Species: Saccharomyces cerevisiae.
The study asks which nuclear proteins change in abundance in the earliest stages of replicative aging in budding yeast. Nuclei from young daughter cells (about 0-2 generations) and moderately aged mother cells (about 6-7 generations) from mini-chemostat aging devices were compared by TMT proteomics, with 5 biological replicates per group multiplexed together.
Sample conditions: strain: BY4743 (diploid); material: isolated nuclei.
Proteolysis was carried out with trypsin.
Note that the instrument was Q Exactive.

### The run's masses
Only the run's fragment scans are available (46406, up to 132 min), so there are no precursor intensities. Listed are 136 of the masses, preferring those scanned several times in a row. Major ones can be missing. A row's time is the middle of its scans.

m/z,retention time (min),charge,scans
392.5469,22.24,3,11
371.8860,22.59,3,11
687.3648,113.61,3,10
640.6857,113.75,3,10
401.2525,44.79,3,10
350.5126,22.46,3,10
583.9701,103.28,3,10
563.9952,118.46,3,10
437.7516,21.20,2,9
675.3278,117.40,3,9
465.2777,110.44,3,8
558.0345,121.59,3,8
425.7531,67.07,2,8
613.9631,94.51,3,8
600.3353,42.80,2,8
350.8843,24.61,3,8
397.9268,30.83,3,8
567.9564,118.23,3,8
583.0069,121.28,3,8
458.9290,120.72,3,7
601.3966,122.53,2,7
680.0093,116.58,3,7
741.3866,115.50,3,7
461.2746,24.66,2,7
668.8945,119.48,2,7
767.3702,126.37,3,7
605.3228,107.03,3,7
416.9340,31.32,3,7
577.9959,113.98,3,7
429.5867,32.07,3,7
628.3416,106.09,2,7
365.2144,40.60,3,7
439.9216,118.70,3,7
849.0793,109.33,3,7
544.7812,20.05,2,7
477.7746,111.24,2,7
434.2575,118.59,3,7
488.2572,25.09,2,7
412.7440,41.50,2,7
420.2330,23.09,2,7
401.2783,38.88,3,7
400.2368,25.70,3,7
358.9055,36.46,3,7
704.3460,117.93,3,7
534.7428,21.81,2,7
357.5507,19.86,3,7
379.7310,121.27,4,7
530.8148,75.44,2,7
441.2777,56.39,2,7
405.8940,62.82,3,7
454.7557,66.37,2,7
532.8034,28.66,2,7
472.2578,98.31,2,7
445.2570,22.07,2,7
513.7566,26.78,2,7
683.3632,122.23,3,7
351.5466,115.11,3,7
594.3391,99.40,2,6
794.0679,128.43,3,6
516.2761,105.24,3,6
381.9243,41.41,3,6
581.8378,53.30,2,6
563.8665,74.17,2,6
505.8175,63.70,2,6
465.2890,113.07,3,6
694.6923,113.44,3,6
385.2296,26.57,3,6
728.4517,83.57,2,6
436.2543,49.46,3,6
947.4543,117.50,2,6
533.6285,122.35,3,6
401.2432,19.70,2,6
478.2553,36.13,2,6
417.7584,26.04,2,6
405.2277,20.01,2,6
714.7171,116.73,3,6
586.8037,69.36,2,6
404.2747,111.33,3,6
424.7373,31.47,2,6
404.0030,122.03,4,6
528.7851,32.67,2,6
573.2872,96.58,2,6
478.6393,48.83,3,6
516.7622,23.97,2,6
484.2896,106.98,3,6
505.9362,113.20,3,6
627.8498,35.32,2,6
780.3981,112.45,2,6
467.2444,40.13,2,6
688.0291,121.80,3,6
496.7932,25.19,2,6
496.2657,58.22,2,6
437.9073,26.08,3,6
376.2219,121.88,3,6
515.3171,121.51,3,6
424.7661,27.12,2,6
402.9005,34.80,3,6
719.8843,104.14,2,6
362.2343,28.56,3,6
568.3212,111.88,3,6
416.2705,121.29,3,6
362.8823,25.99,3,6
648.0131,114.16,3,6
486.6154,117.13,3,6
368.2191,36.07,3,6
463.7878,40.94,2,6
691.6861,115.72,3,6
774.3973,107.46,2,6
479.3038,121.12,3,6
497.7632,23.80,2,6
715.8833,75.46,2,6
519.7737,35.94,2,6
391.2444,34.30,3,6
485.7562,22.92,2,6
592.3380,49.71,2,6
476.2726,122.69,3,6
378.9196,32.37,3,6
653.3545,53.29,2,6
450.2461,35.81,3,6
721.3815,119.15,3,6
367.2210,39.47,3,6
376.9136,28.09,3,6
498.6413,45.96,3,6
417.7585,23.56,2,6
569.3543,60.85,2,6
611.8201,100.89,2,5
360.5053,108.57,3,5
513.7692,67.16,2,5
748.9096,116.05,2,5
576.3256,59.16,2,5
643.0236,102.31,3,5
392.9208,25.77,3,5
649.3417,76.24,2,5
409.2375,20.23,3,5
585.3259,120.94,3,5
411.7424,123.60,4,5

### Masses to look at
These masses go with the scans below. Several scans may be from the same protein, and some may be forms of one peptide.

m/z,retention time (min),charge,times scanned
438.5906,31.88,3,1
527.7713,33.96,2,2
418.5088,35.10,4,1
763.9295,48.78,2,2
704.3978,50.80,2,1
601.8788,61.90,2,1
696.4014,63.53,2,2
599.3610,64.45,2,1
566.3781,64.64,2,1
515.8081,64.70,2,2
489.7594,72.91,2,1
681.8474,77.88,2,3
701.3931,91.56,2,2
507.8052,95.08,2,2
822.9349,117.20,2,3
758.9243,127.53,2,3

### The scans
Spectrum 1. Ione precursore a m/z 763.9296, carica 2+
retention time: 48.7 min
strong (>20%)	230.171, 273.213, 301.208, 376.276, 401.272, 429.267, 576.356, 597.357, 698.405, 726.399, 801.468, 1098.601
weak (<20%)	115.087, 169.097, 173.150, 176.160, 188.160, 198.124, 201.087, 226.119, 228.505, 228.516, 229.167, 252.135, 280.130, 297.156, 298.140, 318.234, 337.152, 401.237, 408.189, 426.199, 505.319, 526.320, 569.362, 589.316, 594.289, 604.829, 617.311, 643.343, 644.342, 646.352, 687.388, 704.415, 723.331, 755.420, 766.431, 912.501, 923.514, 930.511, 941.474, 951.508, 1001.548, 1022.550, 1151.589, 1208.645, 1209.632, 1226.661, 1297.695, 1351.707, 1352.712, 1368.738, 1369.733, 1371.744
Top hit: [+229.1629]-AQPAEPQAEK[+229.1629] (99%)
Source protein: Dihydrolipoyllysine-residue acetyltransferase component of pyruvate dehydrogenase complex, mitochondrial (LAT1, P12695)
Assignments:
y1 +K[+229.1629] 376.276
y2 +E 505.319
y3 +A 576.356
y4 +Q 704.415
y5 +P 801.468
y5^2+ 401.237
y6 +E 930.511
y7 +A 1001.548
y8 +P 1098.601
y9 +Q 1226.661
b1 +[+229.1629]-A 301.208
b2 +Q 429.267
b3 +P 526.320
b4 +A 597.357
b5 +E 726.399
b7 +PQ 951.508
b8 +A 1022.550
b9 +E 1151.589
y4-NH3 687.388
y6-H2O 912.501
y9-H2O 1208.645
y9-NH3 1209.632
y9-H2O^2+ 604.829
a1 273.213
a2 401.272
a4 569.362
a5 698.405
a7 923.514
parent-NH3^2+ 755.420
internal PA 169.097
internal QP-CO 198.124
internal AE 201.087
internal QP 226.119
internal PAE-H2O 280.130
internal QPA 297.156
internal PAE 298.140
internal QPAE 426.199
internal PAEPQA 594.289
tag ion 230.171

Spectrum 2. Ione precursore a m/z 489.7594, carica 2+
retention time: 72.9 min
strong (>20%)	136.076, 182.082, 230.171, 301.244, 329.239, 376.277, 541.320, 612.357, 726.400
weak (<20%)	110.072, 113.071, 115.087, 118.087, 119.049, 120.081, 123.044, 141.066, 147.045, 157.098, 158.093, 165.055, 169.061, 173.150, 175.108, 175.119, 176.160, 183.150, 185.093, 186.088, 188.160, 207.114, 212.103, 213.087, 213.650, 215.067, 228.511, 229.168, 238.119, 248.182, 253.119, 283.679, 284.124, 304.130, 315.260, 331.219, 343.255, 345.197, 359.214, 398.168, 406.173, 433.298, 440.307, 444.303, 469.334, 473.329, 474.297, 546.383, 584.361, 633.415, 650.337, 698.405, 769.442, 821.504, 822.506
Top hit: [+229.1629]-VPDANAY (95%)
Source protein: Dihydrolipoyllysine-residue acetyltransferase component of pyruvate dehydrogenase complex, mitochondrial (LAT1, P12695)
Assignments:
y1 +Y 182.082
y2 +A 253.119
b1 +[+229.1629]-V 329.239
b3 +PD 541.320
b4 +A 612.357
b5 +N 726.400
a1 301.244
a4 584.361
a5 698.405
internal AN-CO 158.093
internal PD-CO 185.093
internal AN 186.088
internal PD 213.087
internal PDA 284.124
internal PDAN 398.168
imm(Y) 136.076
tag ion 230.171

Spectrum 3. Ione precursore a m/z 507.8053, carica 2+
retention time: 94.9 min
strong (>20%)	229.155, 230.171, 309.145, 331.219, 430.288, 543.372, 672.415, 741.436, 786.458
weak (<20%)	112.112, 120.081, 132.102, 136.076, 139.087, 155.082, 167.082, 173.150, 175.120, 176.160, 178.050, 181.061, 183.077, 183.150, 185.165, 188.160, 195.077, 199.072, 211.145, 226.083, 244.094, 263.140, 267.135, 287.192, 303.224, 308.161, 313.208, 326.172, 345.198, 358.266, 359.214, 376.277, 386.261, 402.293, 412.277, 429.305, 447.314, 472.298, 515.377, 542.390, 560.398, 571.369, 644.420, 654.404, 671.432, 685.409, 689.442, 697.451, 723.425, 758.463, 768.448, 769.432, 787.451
Top hit: [+229.1629]-TVIENPL (99%)
Source protein: Dihydrolipoyllysine-residue acetyltransferase component of pyruvate dehydrogenase complex, mitochondrial (LAT1, P12695)
Assignments:
y1 +L 132.102
y2 +P 229.155
b1 +[+229.1629]-T 331.219
b2 +V 430.288
b3 +I 543.372
b4 +E 672.415
b5 +N 786.458
y2-H2O 211.145
y3-NH3 326.172
b2-H2O 412.277
b4-H2O 654.404
b5-H2O 768.448
b5-NH3 769.432
a1 303.224
a2 402.293
a3 515.377
a4 644.420
a5 758.463
internal EN-H2O 226.083
internal EN 244.094
tag ion 230.171

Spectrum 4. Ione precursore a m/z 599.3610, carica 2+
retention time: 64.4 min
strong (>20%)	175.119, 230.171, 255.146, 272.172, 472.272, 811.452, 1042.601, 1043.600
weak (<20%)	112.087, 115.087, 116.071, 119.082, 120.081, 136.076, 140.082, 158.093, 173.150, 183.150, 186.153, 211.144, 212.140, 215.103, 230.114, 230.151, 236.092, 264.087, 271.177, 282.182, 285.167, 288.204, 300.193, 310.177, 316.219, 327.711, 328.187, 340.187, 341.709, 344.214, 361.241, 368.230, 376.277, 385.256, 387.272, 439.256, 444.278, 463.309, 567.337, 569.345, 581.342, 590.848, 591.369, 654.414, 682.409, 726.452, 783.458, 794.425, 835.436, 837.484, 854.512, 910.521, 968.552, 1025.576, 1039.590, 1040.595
Top hit: [+229.1629]-NQPIEVIR (99%)
Source protein: Citrate/oxoglutarate carrier protein (YHM2, Q04013)
Assignments:
y1 +R 175.119
y2 +I 288.204
y3 +V 387.272
y6 +PIE 726.452
y7 +Q 854.512
b1 +[+229.1629]-N 344.214
b2 +Q 472.272
b4 +PI 682.409
b5 +E 811.452
b6 +V 910.521
y1-NH3 158.093
y2-NH3 271.177
y7-NH3 837.484
b5-NH3 794.425
a1 316.219
a2 444.278
a4 654.414
a5 783.458
parent-NH3^2+ 590.848
internal PIE 340.187
internal PIEV 439.256
imm(R-NH3) 112.087
tag ion 230.171

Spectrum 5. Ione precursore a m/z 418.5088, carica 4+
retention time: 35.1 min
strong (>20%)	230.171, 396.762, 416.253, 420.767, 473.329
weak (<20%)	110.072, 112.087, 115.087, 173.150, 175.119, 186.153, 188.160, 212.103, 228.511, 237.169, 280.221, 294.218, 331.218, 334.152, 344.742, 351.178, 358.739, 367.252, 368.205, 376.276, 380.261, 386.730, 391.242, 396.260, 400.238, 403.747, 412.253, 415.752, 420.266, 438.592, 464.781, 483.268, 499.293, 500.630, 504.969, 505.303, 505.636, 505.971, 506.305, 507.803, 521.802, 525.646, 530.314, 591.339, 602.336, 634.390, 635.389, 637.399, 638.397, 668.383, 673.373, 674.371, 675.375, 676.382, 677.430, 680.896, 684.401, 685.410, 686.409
Top hit: [+229.1629]-K[+229.1629]EDPNRPK[+229.1629] (99%)
Source protein: Citrate/oxoglutarate carrier protein (YHM2, Q04013)
Assignments:
y1 +K[+229.1629] 376.276
y2 +P 473.329
y2^2+ 237.169
y5^2+ +PNR 420.767
b1^2+ +[+229.1629]-K[+229.1629] 294.218
b2^2+ +E 358.739
b3^2+ +D 416.253
b4^2+ +P 464.781
b5^2+ +N 521.802
b6^3+ +R 400.238
y5-NH3^2+ 412.253
b6-NH3^2+ 591.339
internal PN 212.103
internal PNR 368.205
imm(R-NH3) 112.087
tag ion 230.171

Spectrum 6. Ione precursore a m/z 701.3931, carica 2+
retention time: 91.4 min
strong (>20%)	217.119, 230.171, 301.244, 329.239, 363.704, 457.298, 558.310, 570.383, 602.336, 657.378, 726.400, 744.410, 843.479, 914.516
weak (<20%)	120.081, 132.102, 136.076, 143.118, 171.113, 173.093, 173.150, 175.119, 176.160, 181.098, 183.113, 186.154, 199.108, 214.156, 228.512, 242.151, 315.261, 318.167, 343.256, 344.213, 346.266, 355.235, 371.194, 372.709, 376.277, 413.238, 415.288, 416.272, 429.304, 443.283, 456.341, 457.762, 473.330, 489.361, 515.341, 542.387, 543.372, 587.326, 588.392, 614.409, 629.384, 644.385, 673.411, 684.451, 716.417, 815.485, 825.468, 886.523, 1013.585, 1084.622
Top hit: [+229.1629]-NVDVSVAVATPT (99%)
Source protein: Dihydrolipoyllysine-residue acetyltransferase component of pyruvate dehydrogenase complex, mitochondrial (LAT1, P12695)
Assignments:
y2 +PT 217.119
y3 +T 318.167
b1 +[+229.1629]-N 344.213
b2 +V 443.283
b3 +D 558.310
b4 +V 657.378
b5 +S 744.410
b6 +V 843.479
b7 +A 914.516
b8 +V 1013.585
b9 +A 1084.622
y2-H2O 199.108
y4-H2O 371.194
b5-H2O 726.400
b6-H2O 825.468
a2 415.288
a4 629.384
a5 716.417
a6 815.485
a7 886.523
internal AVA 242.151
tag ion 230.171

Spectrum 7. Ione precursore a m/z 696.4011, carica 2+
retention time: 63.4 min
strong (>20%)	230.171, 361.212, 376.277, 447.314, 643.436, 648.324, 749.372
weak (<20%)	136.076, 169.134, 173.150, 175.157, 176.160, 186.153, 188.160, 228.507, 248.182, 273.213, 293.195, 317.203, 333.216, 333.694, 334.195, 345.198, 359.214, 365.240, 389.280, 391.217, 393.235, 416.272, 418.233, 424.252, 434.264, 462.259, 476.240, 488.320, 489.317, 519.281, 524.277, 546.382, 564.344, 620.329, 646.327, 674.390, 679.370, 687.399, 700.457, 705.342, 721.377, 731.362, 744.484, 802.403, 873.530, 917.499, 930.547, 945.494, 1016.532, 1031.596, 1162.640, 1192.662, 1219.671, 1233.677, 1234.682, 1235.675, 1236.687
Top hit: [+229.1629]-MTGETPVAK[+229.1629] (99%)
Source protein: Citrate/oxoglutarate carrier protein (YHM2, Q04013)
Assignments:
y1 +K[+229.1629] 376.277
y2 +A 447.314
y3 +V 546.382
y4 +P 643.436
y5 +T 744.484
y6 +E 873.530
y7 +G 930.547
y8 +T 1031.596
b1 +[+229.1629]-M 361.212
b2 +T 462.259
b3 +G 519.281
b4 +E 648.324
b5 +T 749.372
b7 +PV 945.494
b8 +A 1016.532
b5-H2O 731.362
a1 333.216
a2 434.264
a4 620.329
a5 721.377
a7 917.499
parent-H2O^2+ 687.399
tag ion 230.171

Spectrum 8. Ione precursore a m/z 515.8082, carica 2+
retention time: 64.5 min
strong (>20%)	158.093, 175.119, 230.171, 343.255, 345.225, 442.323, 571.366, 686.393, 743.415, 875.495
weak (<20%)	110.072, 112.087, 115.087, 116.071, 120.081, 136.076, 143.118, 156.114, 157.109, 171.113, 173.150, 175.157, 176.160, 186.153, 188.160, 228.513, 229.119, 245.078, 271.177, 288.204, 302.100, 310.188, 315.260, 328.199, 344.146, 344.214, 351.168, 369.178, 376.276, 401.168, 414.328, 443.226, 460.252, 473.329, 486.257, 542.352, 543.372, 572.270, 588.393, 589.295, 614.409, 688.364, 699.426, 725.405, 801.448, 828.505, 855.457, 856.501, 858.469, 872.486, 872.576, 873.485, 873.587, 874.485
Top hit: [+229.1629]-LVEDGIR (99%)
Source protein: Citrate/oxoglutarate carrier protein (YHM2, Q04013)
Assignments:
y1 +R 175.119
y2 +I 288.204
y3 +G 345.225
y4 +D 460.252
y5 +E 589.295
y6 +V 688.364
b1 +[+229.1629]-L 343.255
b2 +V 442.323
b3 +E 571.366
b4 +D 686.393
b5 +G 743.415
b6 +I 856.501
y1-H2O 157.109
y1-NH3 158.093
y2-NH3 271.177
y3-NH3 328.199
y4-NH3 443.226
y5-NH3 572.270
b5-H2O 725.405
a1 315.260
a2 414.328
a3 543.372
a6 828.505
internal GI-CO 143.118
internal GI 171.113
internal VE 229.119
internal ED 245.078
internal EDG 302.100
internal VED 344.146
internal VEDG 401.168
imm(R-NH3) 112.087
tag ion 230.171

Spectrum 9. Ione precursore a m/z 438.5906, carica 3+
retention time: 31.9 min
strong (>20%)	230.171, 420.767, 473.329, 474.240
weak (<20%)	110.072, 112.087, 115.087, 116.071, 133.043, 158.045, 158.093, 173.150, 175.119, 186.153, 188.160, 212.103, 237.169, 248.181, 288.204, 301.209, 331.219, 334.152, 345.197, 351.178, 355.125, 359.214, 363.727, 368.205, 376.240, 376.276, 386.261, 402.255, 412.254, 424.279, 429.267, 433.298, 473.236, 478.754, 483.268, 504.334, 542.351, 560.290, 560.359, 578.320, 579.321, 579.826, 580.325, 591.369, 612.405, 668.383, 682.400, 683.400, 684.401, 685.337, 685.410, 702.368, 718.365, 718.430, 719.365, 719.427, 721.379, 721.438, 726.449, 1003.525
Relative to scan 5, the neutral mass is about 357.26 Da lighter. Recurring here: that scan's y1, y2, y2^2+ and y5^2+.
Top hit: [+229.1629]-EDPNRPK[+229.1629] (99%)
Source protein: Citrate/oxoglutarate carrier protein (YHM2, Q04013)
Assignments:
y1 +K[+229.1629] 376.276
y2 +P 473.329
y2^2+ 237.169
y5^2+ +PNR 420.767
b1 +[+229.1629]-E 359.214
b2 +D 474.240
b4 +PN 685.337
y3-NH3 612.405
y4-NH3 726.449
y4-NH3^2+ 363.727
y5-NH3^2+ 412.254
a1 331.219
internal PN 212.103
internal PNR 368.205
imm(R-NH3) 112.087
tag ion 230.171

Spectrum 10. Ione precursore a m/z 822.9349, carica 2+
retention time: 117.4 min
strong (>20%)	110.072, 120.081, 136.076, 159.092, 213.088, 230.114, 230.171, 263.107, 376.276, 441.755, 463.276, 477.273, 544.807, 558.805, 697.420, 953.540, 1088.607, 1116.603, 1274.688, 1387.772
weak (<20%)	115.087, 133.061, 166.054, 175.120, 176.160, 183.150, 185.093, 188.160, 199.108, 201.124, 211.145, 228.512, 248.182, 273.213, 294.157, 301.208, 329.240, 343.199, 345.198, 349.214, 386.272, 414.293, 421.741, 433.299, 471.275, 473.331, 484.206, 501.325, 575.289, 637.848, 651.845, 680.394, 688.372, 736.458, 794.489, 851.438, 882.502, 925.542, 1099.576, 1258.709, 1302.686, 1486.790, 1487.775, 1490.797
Top hit: [+229.1629]-RVPDANAYWLPN (99%)
Source protein: Dihydrolipoyllysine-residue acetyltransferase component of pyruvate dehydrogenase complex, mitochondrial (LAT1, P12695)
Assignments:
y1 +N 133.061
y2 +P 230.114
y3 +L 343.199
b1 +[+229.1629]-R 386.272
b4 +VPD 697.420
b6 +AN 882.502
b6^2+ 441.755
b7 +A 953.540
b7^2+ 477.273
b8 +Y 1116.603
b8^2+ 558.805
b9 +W 1302.686
b9^2+ 651.845
y2-NH3 213.088
b4-NH3 680.394
b8-NH3 1099.576
a7 925.542
a8 1088.607
a9 1274.688
internal LP-CO 183.150
internal LP 211.145
imm(Y) 136.076
imm(W) 159.092
tag ion 230.171

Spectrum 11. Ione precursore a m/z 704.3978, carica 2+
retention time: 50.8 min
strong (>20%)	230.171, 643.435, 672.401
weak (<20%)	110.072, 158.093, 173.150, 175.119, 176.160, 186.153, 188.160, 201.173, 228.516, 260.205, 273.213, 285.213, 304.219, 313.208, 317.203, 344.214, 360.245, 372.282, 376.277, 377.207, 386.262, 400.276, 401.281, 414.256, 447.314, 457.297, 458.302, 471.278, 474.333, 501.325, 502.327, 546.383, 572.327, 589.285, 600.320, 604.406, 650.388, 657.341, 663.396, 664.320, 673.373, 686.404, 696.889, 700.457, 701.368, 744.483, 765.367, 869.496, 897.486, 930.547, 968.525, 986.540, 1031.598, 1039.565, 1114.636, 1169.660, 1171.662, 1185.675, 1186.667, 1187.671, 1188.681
Relative to scan 7, the neutral mass is about 15.99 Da heavier. Recurring here: that scan's y1, y2, y3, y4, y5, y7 and y8. Moved by the same mass: that scan's b1 to 377.207, b4 to 664.320, b5 to 765.367.
Top hit: [+229.1629]-M[+15.9949]TGETPVAK[+229.1629] (99%)
Source protein: Citrate/oxoglutarate carrier protein (YHM2, Q04013)
Assignments:
y1 +K[+229.1629] 376.277
y2 +A 447.314
y3 +V 546.383
y4 +P 643.435
y5 +T 744.483
y7 +GE 930.547
y8 +T 1031.598
b1 +[+229.1629]-M[+15.9949] 377.207
b4 +TGE 664.320
b5 +T 765.367
b2-CH4SO 414.256
b3-CH4SO 471.278
b4-CH4SO 600.320
b5-CH4SO 701.368
b7-CH4SO 897.486
b8-CH4SO 968.525
parent-CH4SO^2+ 672.401
tag ion 230.171

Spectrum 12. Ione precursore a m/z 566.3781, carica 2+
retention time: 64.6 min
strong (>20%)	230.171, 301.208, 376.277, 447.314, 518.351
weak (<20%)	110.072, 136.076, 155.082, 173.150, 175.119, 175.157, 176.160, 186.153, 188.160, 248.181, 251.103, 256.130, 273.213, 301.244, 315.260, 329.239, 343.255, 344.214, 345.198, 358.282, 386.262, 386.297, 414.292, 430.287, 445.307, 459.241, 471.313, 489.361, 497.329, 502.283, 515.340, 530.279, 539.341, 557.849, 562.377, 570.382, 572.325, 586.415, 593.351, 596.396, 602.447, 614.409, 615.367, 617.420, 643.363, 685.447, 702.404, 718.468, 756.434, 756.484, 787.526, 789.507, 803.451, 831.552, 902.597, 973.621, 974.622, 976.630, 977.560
Top hit: [+229.1629]-AITVAAK[+229.1629] (99%)
Source protein: Dihydrolipoyllysine-residue acetyltransferase component of pyruvate dehydrogenase complex, mitochondrial (LAT1, P12695)
Assignments:
y1 +K[+229.1629] 376.277
y2 +A 447.314
y3 +A 518.351
y4 +V 617.420
y5 +T 718.468
y6 +I 831.552
b1 +[+229.1629]-A 301.208
b2 +I 414.292
b3 +T 515.340
b4 +V 614.409
b5 +A 685.447
b6 +A 756.484
y2-NH3 430.287
b3-H2O 497.329
b4-H2O 596.396
a1 273.213
a2 386.297
a4 586.415
tag ion 230.171

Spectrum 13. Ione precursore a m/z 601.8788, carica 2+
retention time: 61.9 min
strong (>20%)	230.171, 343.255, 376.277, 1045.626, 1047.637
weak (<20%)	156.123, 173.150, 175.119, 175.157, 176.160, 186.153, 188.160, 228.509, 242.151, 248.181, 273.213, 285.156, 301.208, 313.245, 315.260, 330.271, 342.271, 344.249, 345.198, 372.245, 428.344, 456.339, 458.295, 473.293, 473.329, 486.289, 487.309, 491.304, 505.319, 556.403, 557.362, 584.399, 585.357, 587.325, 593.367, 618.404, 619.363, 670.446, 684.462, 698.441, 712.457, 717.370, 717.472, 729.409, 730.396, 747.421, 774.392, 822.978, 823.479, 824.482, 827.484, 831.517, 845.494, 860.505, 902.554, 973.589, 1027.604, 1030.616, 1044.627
Top hit: [+229.1629]-AANVIEK[+229.1629] (99%)
Source protein: Citrate/oxoglutarate carrier protein (YHM2, Q04013)
Assignments:
y1 +K[+229.1629] 376.277
y2 +E 505.319
y3 +I 618.404
y4 +V 717.472
y5 +N 831.517
y6 +A 902.554
b1 +[+229.1629]-A 301.208
b2 +A 372.245
b3 +N 486.289
b4 +V 585.357
b5 +I 698.441
b6 +E 827.484
y2-H2O 487.309
a1 273.213
a2 344.249
a3 458.295
a4 557.362
a5 670.446
parent-NH3^2+ 593.367
internal ANV 285.156
tag ion 230.171

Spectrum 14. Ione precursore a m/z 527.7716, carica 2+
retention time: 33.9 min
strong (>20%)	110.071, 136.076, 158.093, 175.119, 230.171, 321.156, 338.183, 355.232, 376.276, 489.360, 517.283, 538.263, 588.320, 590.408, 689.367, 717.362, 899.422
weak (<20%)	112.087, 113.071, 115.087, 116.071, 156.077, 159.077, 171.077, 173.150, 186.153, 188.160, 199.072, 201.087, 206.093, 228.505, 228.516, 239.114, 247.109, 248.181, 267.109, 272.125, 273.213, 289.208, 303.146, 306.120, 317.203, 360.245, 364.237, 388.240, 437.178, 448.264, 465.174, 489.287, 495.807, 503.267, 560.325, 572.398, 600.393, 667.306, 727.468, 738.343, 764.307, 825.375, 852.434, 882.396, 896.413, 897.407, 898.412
Top hit: [+229.1629]-SAEAEYR (99%)
Source protein: Citrate/oxoglutarate carrier protein (YHM2, Q04013)
Assignments:
y1 +R 175.119
y2 +Y 338.183
y4 +AE 538.263
y5 +E 667.306
y6 +A 738.343
b1 +[+229.1629]-S 317.203
b2 +A 388.240
b3 +E 517.283
b4 +A 588.320
b5 +E 717.362
y1-NH3 158.093
y2-NH3 321.156
a1 289.208
a2 360.245
a3 489.287
a4 560.325
a5 689.367
internal AE 201.087
internal AEA 272.125
imm(R-NH3) 112.087
imm(Y) 136.076
tag ion 230.171

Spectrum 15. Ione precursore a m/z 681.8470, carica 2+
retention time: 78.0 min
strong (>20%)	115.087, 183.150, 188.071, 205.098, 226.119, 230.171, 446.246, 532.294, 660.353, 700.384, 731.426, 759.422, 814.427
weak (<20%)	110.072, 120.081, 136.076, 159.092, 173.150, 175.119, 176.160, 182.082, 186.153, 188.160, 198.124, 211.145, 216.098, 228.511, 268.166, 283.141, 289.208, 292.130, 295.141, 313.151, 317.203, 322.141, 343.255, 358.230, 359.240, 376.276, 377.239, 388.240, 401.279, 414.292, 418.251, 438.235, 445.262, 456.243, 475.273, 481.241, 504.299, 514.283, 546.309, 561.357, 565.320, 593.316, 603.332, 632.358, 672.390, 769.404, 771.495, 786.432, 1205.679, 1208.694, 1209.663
Top hit: [+229.1629]-SASAGGVPQSSW (99%)
Source protein: Citrate/oxoglutarate carrier protein (YHM2, Q04013)
Assignments:
y1 +W 205.098
y2 +S 292.130
b1 +[+229.1629]-S 317.203
b2 +A 388.240
b3 +S 475.273
b4 +A 546.309
b5 +G 603.332
b6 +G 660.353
b7 +V 759.422
a1 289.208
a6 632.358
a7 731.426
internal SAG 216.098
internal PQS-H2O 295.141
internal PQS 313.151
imm(W) 159.092
tag ion 230.171

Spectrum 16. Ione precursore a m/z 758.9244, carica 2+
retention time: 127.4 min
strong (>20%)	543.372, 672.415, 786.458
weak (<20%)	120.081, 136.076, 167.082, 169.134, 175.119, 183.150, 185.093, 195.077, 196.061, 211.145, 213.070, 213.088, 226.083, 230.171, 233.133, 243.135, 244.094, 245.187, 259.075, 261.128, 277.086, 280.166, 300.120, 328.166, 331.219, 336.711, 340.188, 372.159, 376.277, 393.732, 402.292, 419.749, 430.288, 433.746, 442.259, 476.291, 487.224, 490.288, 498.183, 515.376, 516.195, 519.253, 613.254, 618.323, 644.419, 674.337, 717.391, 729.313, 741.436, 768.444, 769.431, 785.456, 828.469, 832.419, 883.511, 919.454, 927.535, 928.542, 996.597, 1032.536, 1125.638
Compared with scan 3, the neutral mass is about 502.24 Da heavier. Recurring here: that scan's b1, b2, b3, b4 and b5.
Top hit: [+229.1629]-TVIENPLEM[+15.9949]LL (99%)
Source protein: Dihydrolipoyllysine-residue acetyltransferase component of pyruvate dehydrogenase complex, mitochondrial (LAT1, P12695)
Assignments:
y2 +LL 245.187
b1 +[+229.1629]-T 331.219
b2 +V 430.288
b3 +I 543.372
b4 +E 672.415
b5 +N 786.458
b6 +P 883.511
b7 +L 996.597
b8 +E 1125.638
b5-H2O 768.444
b5-NH3 769.431
a2 402.292
a3 515.376
a4 644.419
internal PL-CO 183.150
internal PL 211.145
internal EN-H2O 226.083
internal M[+15.9949]L-CO 233.133
internal IE 243.135
internal EN 244.094
internal EM[+15.9949]-H2O 259.075
internal M[+15.9949]L 261.128
internal EM[+15.9949] 277.086
internal PLE 340.188
internal PLEM[+15.9949] 487.224
tag ion 230.171

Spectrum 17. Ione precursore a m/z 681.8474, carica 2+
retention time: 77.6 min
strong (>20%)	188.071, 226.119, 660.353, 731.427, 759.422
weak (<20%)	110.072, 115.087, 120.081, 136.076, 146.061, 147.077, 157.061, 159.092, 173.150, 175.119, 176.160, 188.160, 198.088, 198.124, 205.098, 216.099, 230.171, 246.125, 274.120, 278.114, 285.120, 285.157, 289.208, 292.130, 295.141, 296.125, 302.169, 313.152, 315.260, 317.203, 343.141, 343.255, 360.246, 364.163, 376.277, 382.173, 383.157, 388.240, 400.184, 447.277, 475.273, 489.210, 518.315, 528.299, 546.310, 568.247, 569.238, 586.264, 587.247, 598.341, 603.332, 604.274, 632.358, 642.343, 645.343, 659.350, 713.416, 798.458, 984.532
The same precursor as scan 15 and at about the same time. Recurring here: that scan's b2, b3, b4, b5, b6, b7, y1 and y2.
Top hit: [+229.1629]-SASAGGVPQSSW (99%)
Source protein: Citrate/oxoglutarate carrier protein (YHM2, Q04013)
Assignments:
y1 +W 205.098
y2 +S 292.130
y5 +PQS 604.274
b1 +[+229.1629]-S 317.203
b2 +A 388.240
b3 +S 475.273
b4 +A 546.310
b5 +G 603.332
b6 +G 660.353
b7 +V 759.422
b9 +PQ 984.532
y2-H2O 274.120
y4-H2O 489.210
y5-H2O 586.264
y5-NH3 587.247
b4-H2O 528.299
b6-H2O 642.343
a1 289.208
a2 360.246
a3 447.277
a4 518.315
a6 632.358
a7 731.427
internal QS-H2O 198.088
internal PQ-CO 198.124
internal QS 216.099
internal PQ 226.119
internal AGGV 285.157
internal PQS-H2O 295.141
internal PQS 313.152
internal PQSS 400.184
imm(W) 159.092
tag ion 230.171

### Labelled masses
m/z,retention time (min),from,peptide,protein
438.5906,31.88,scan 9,[+229.1629]-EDPNRPK[+229.1629],YHM2
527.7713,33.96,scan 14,[+229.1629]-SAEAEYR,YHM2
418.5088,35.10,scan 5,[+229.1629]-K[+229.1629]EDPNRPK[+229.1629],YHM2
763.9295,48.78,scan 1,[+229.1629]-AQPAEPQAEK[+229.1629],LAT1
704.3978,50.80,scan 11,[+229.1629]-M[+15.9949]TGETPVAK[+229.1629],YHM2
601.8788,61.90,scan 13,[+229.1629]-AANVIEK[+229.1629],YHM2
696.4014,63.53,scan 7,[+229.1629]-MTGETPVAK[+229.1629],YHM2
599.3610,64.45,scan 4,[+229.1629]-NQPIEVIR,YHM2
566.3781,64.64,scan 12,[+229.1629]-AITVAAK[+229.1629],LAT1
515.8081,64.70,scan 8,[+229.1629]-LVEDGIR,YHM2
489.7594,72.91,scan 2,[+229.1629]-VPDANAY,LAT1
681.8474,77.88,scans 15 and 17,[+229.1629]-SASAGGVPQSSW,YHM2
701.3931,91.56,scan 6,[+229.1629]-NVDVSVAVATPT,LAT1
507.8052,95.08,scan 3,[+229.1629]-TVIENPL,LAT1
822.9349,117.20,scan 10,[+229.1629]-RVPDANAYWLPN,LAT1
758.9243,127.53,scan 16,[+229.1629]-TVIENPLEM[+15.9949]LL,LAT1

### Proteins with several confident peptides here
- Scans 1, 2, 3, 6, 10, 12 and 16: 7 peptides of Dihydrolipoyllysine-residue acetyltransferase component of pyruvate dehydrogenase complex, mitochondrial (LAT1, P12695). These scans cover residues 137-146, 314-332, 341-352 and 472-482 of its 482 residues.
- Scans 4, 5, 7, 8, 9, 11, 13, 14, 15 and 17: 8 peptides of Citrate/oxoglutarate carrier protein (YHM2, Q04013). These scans cover residues 9-15, 95-101, 145-156, 195-201, 232-239, 246-253 and 305-313 of its 314 residues.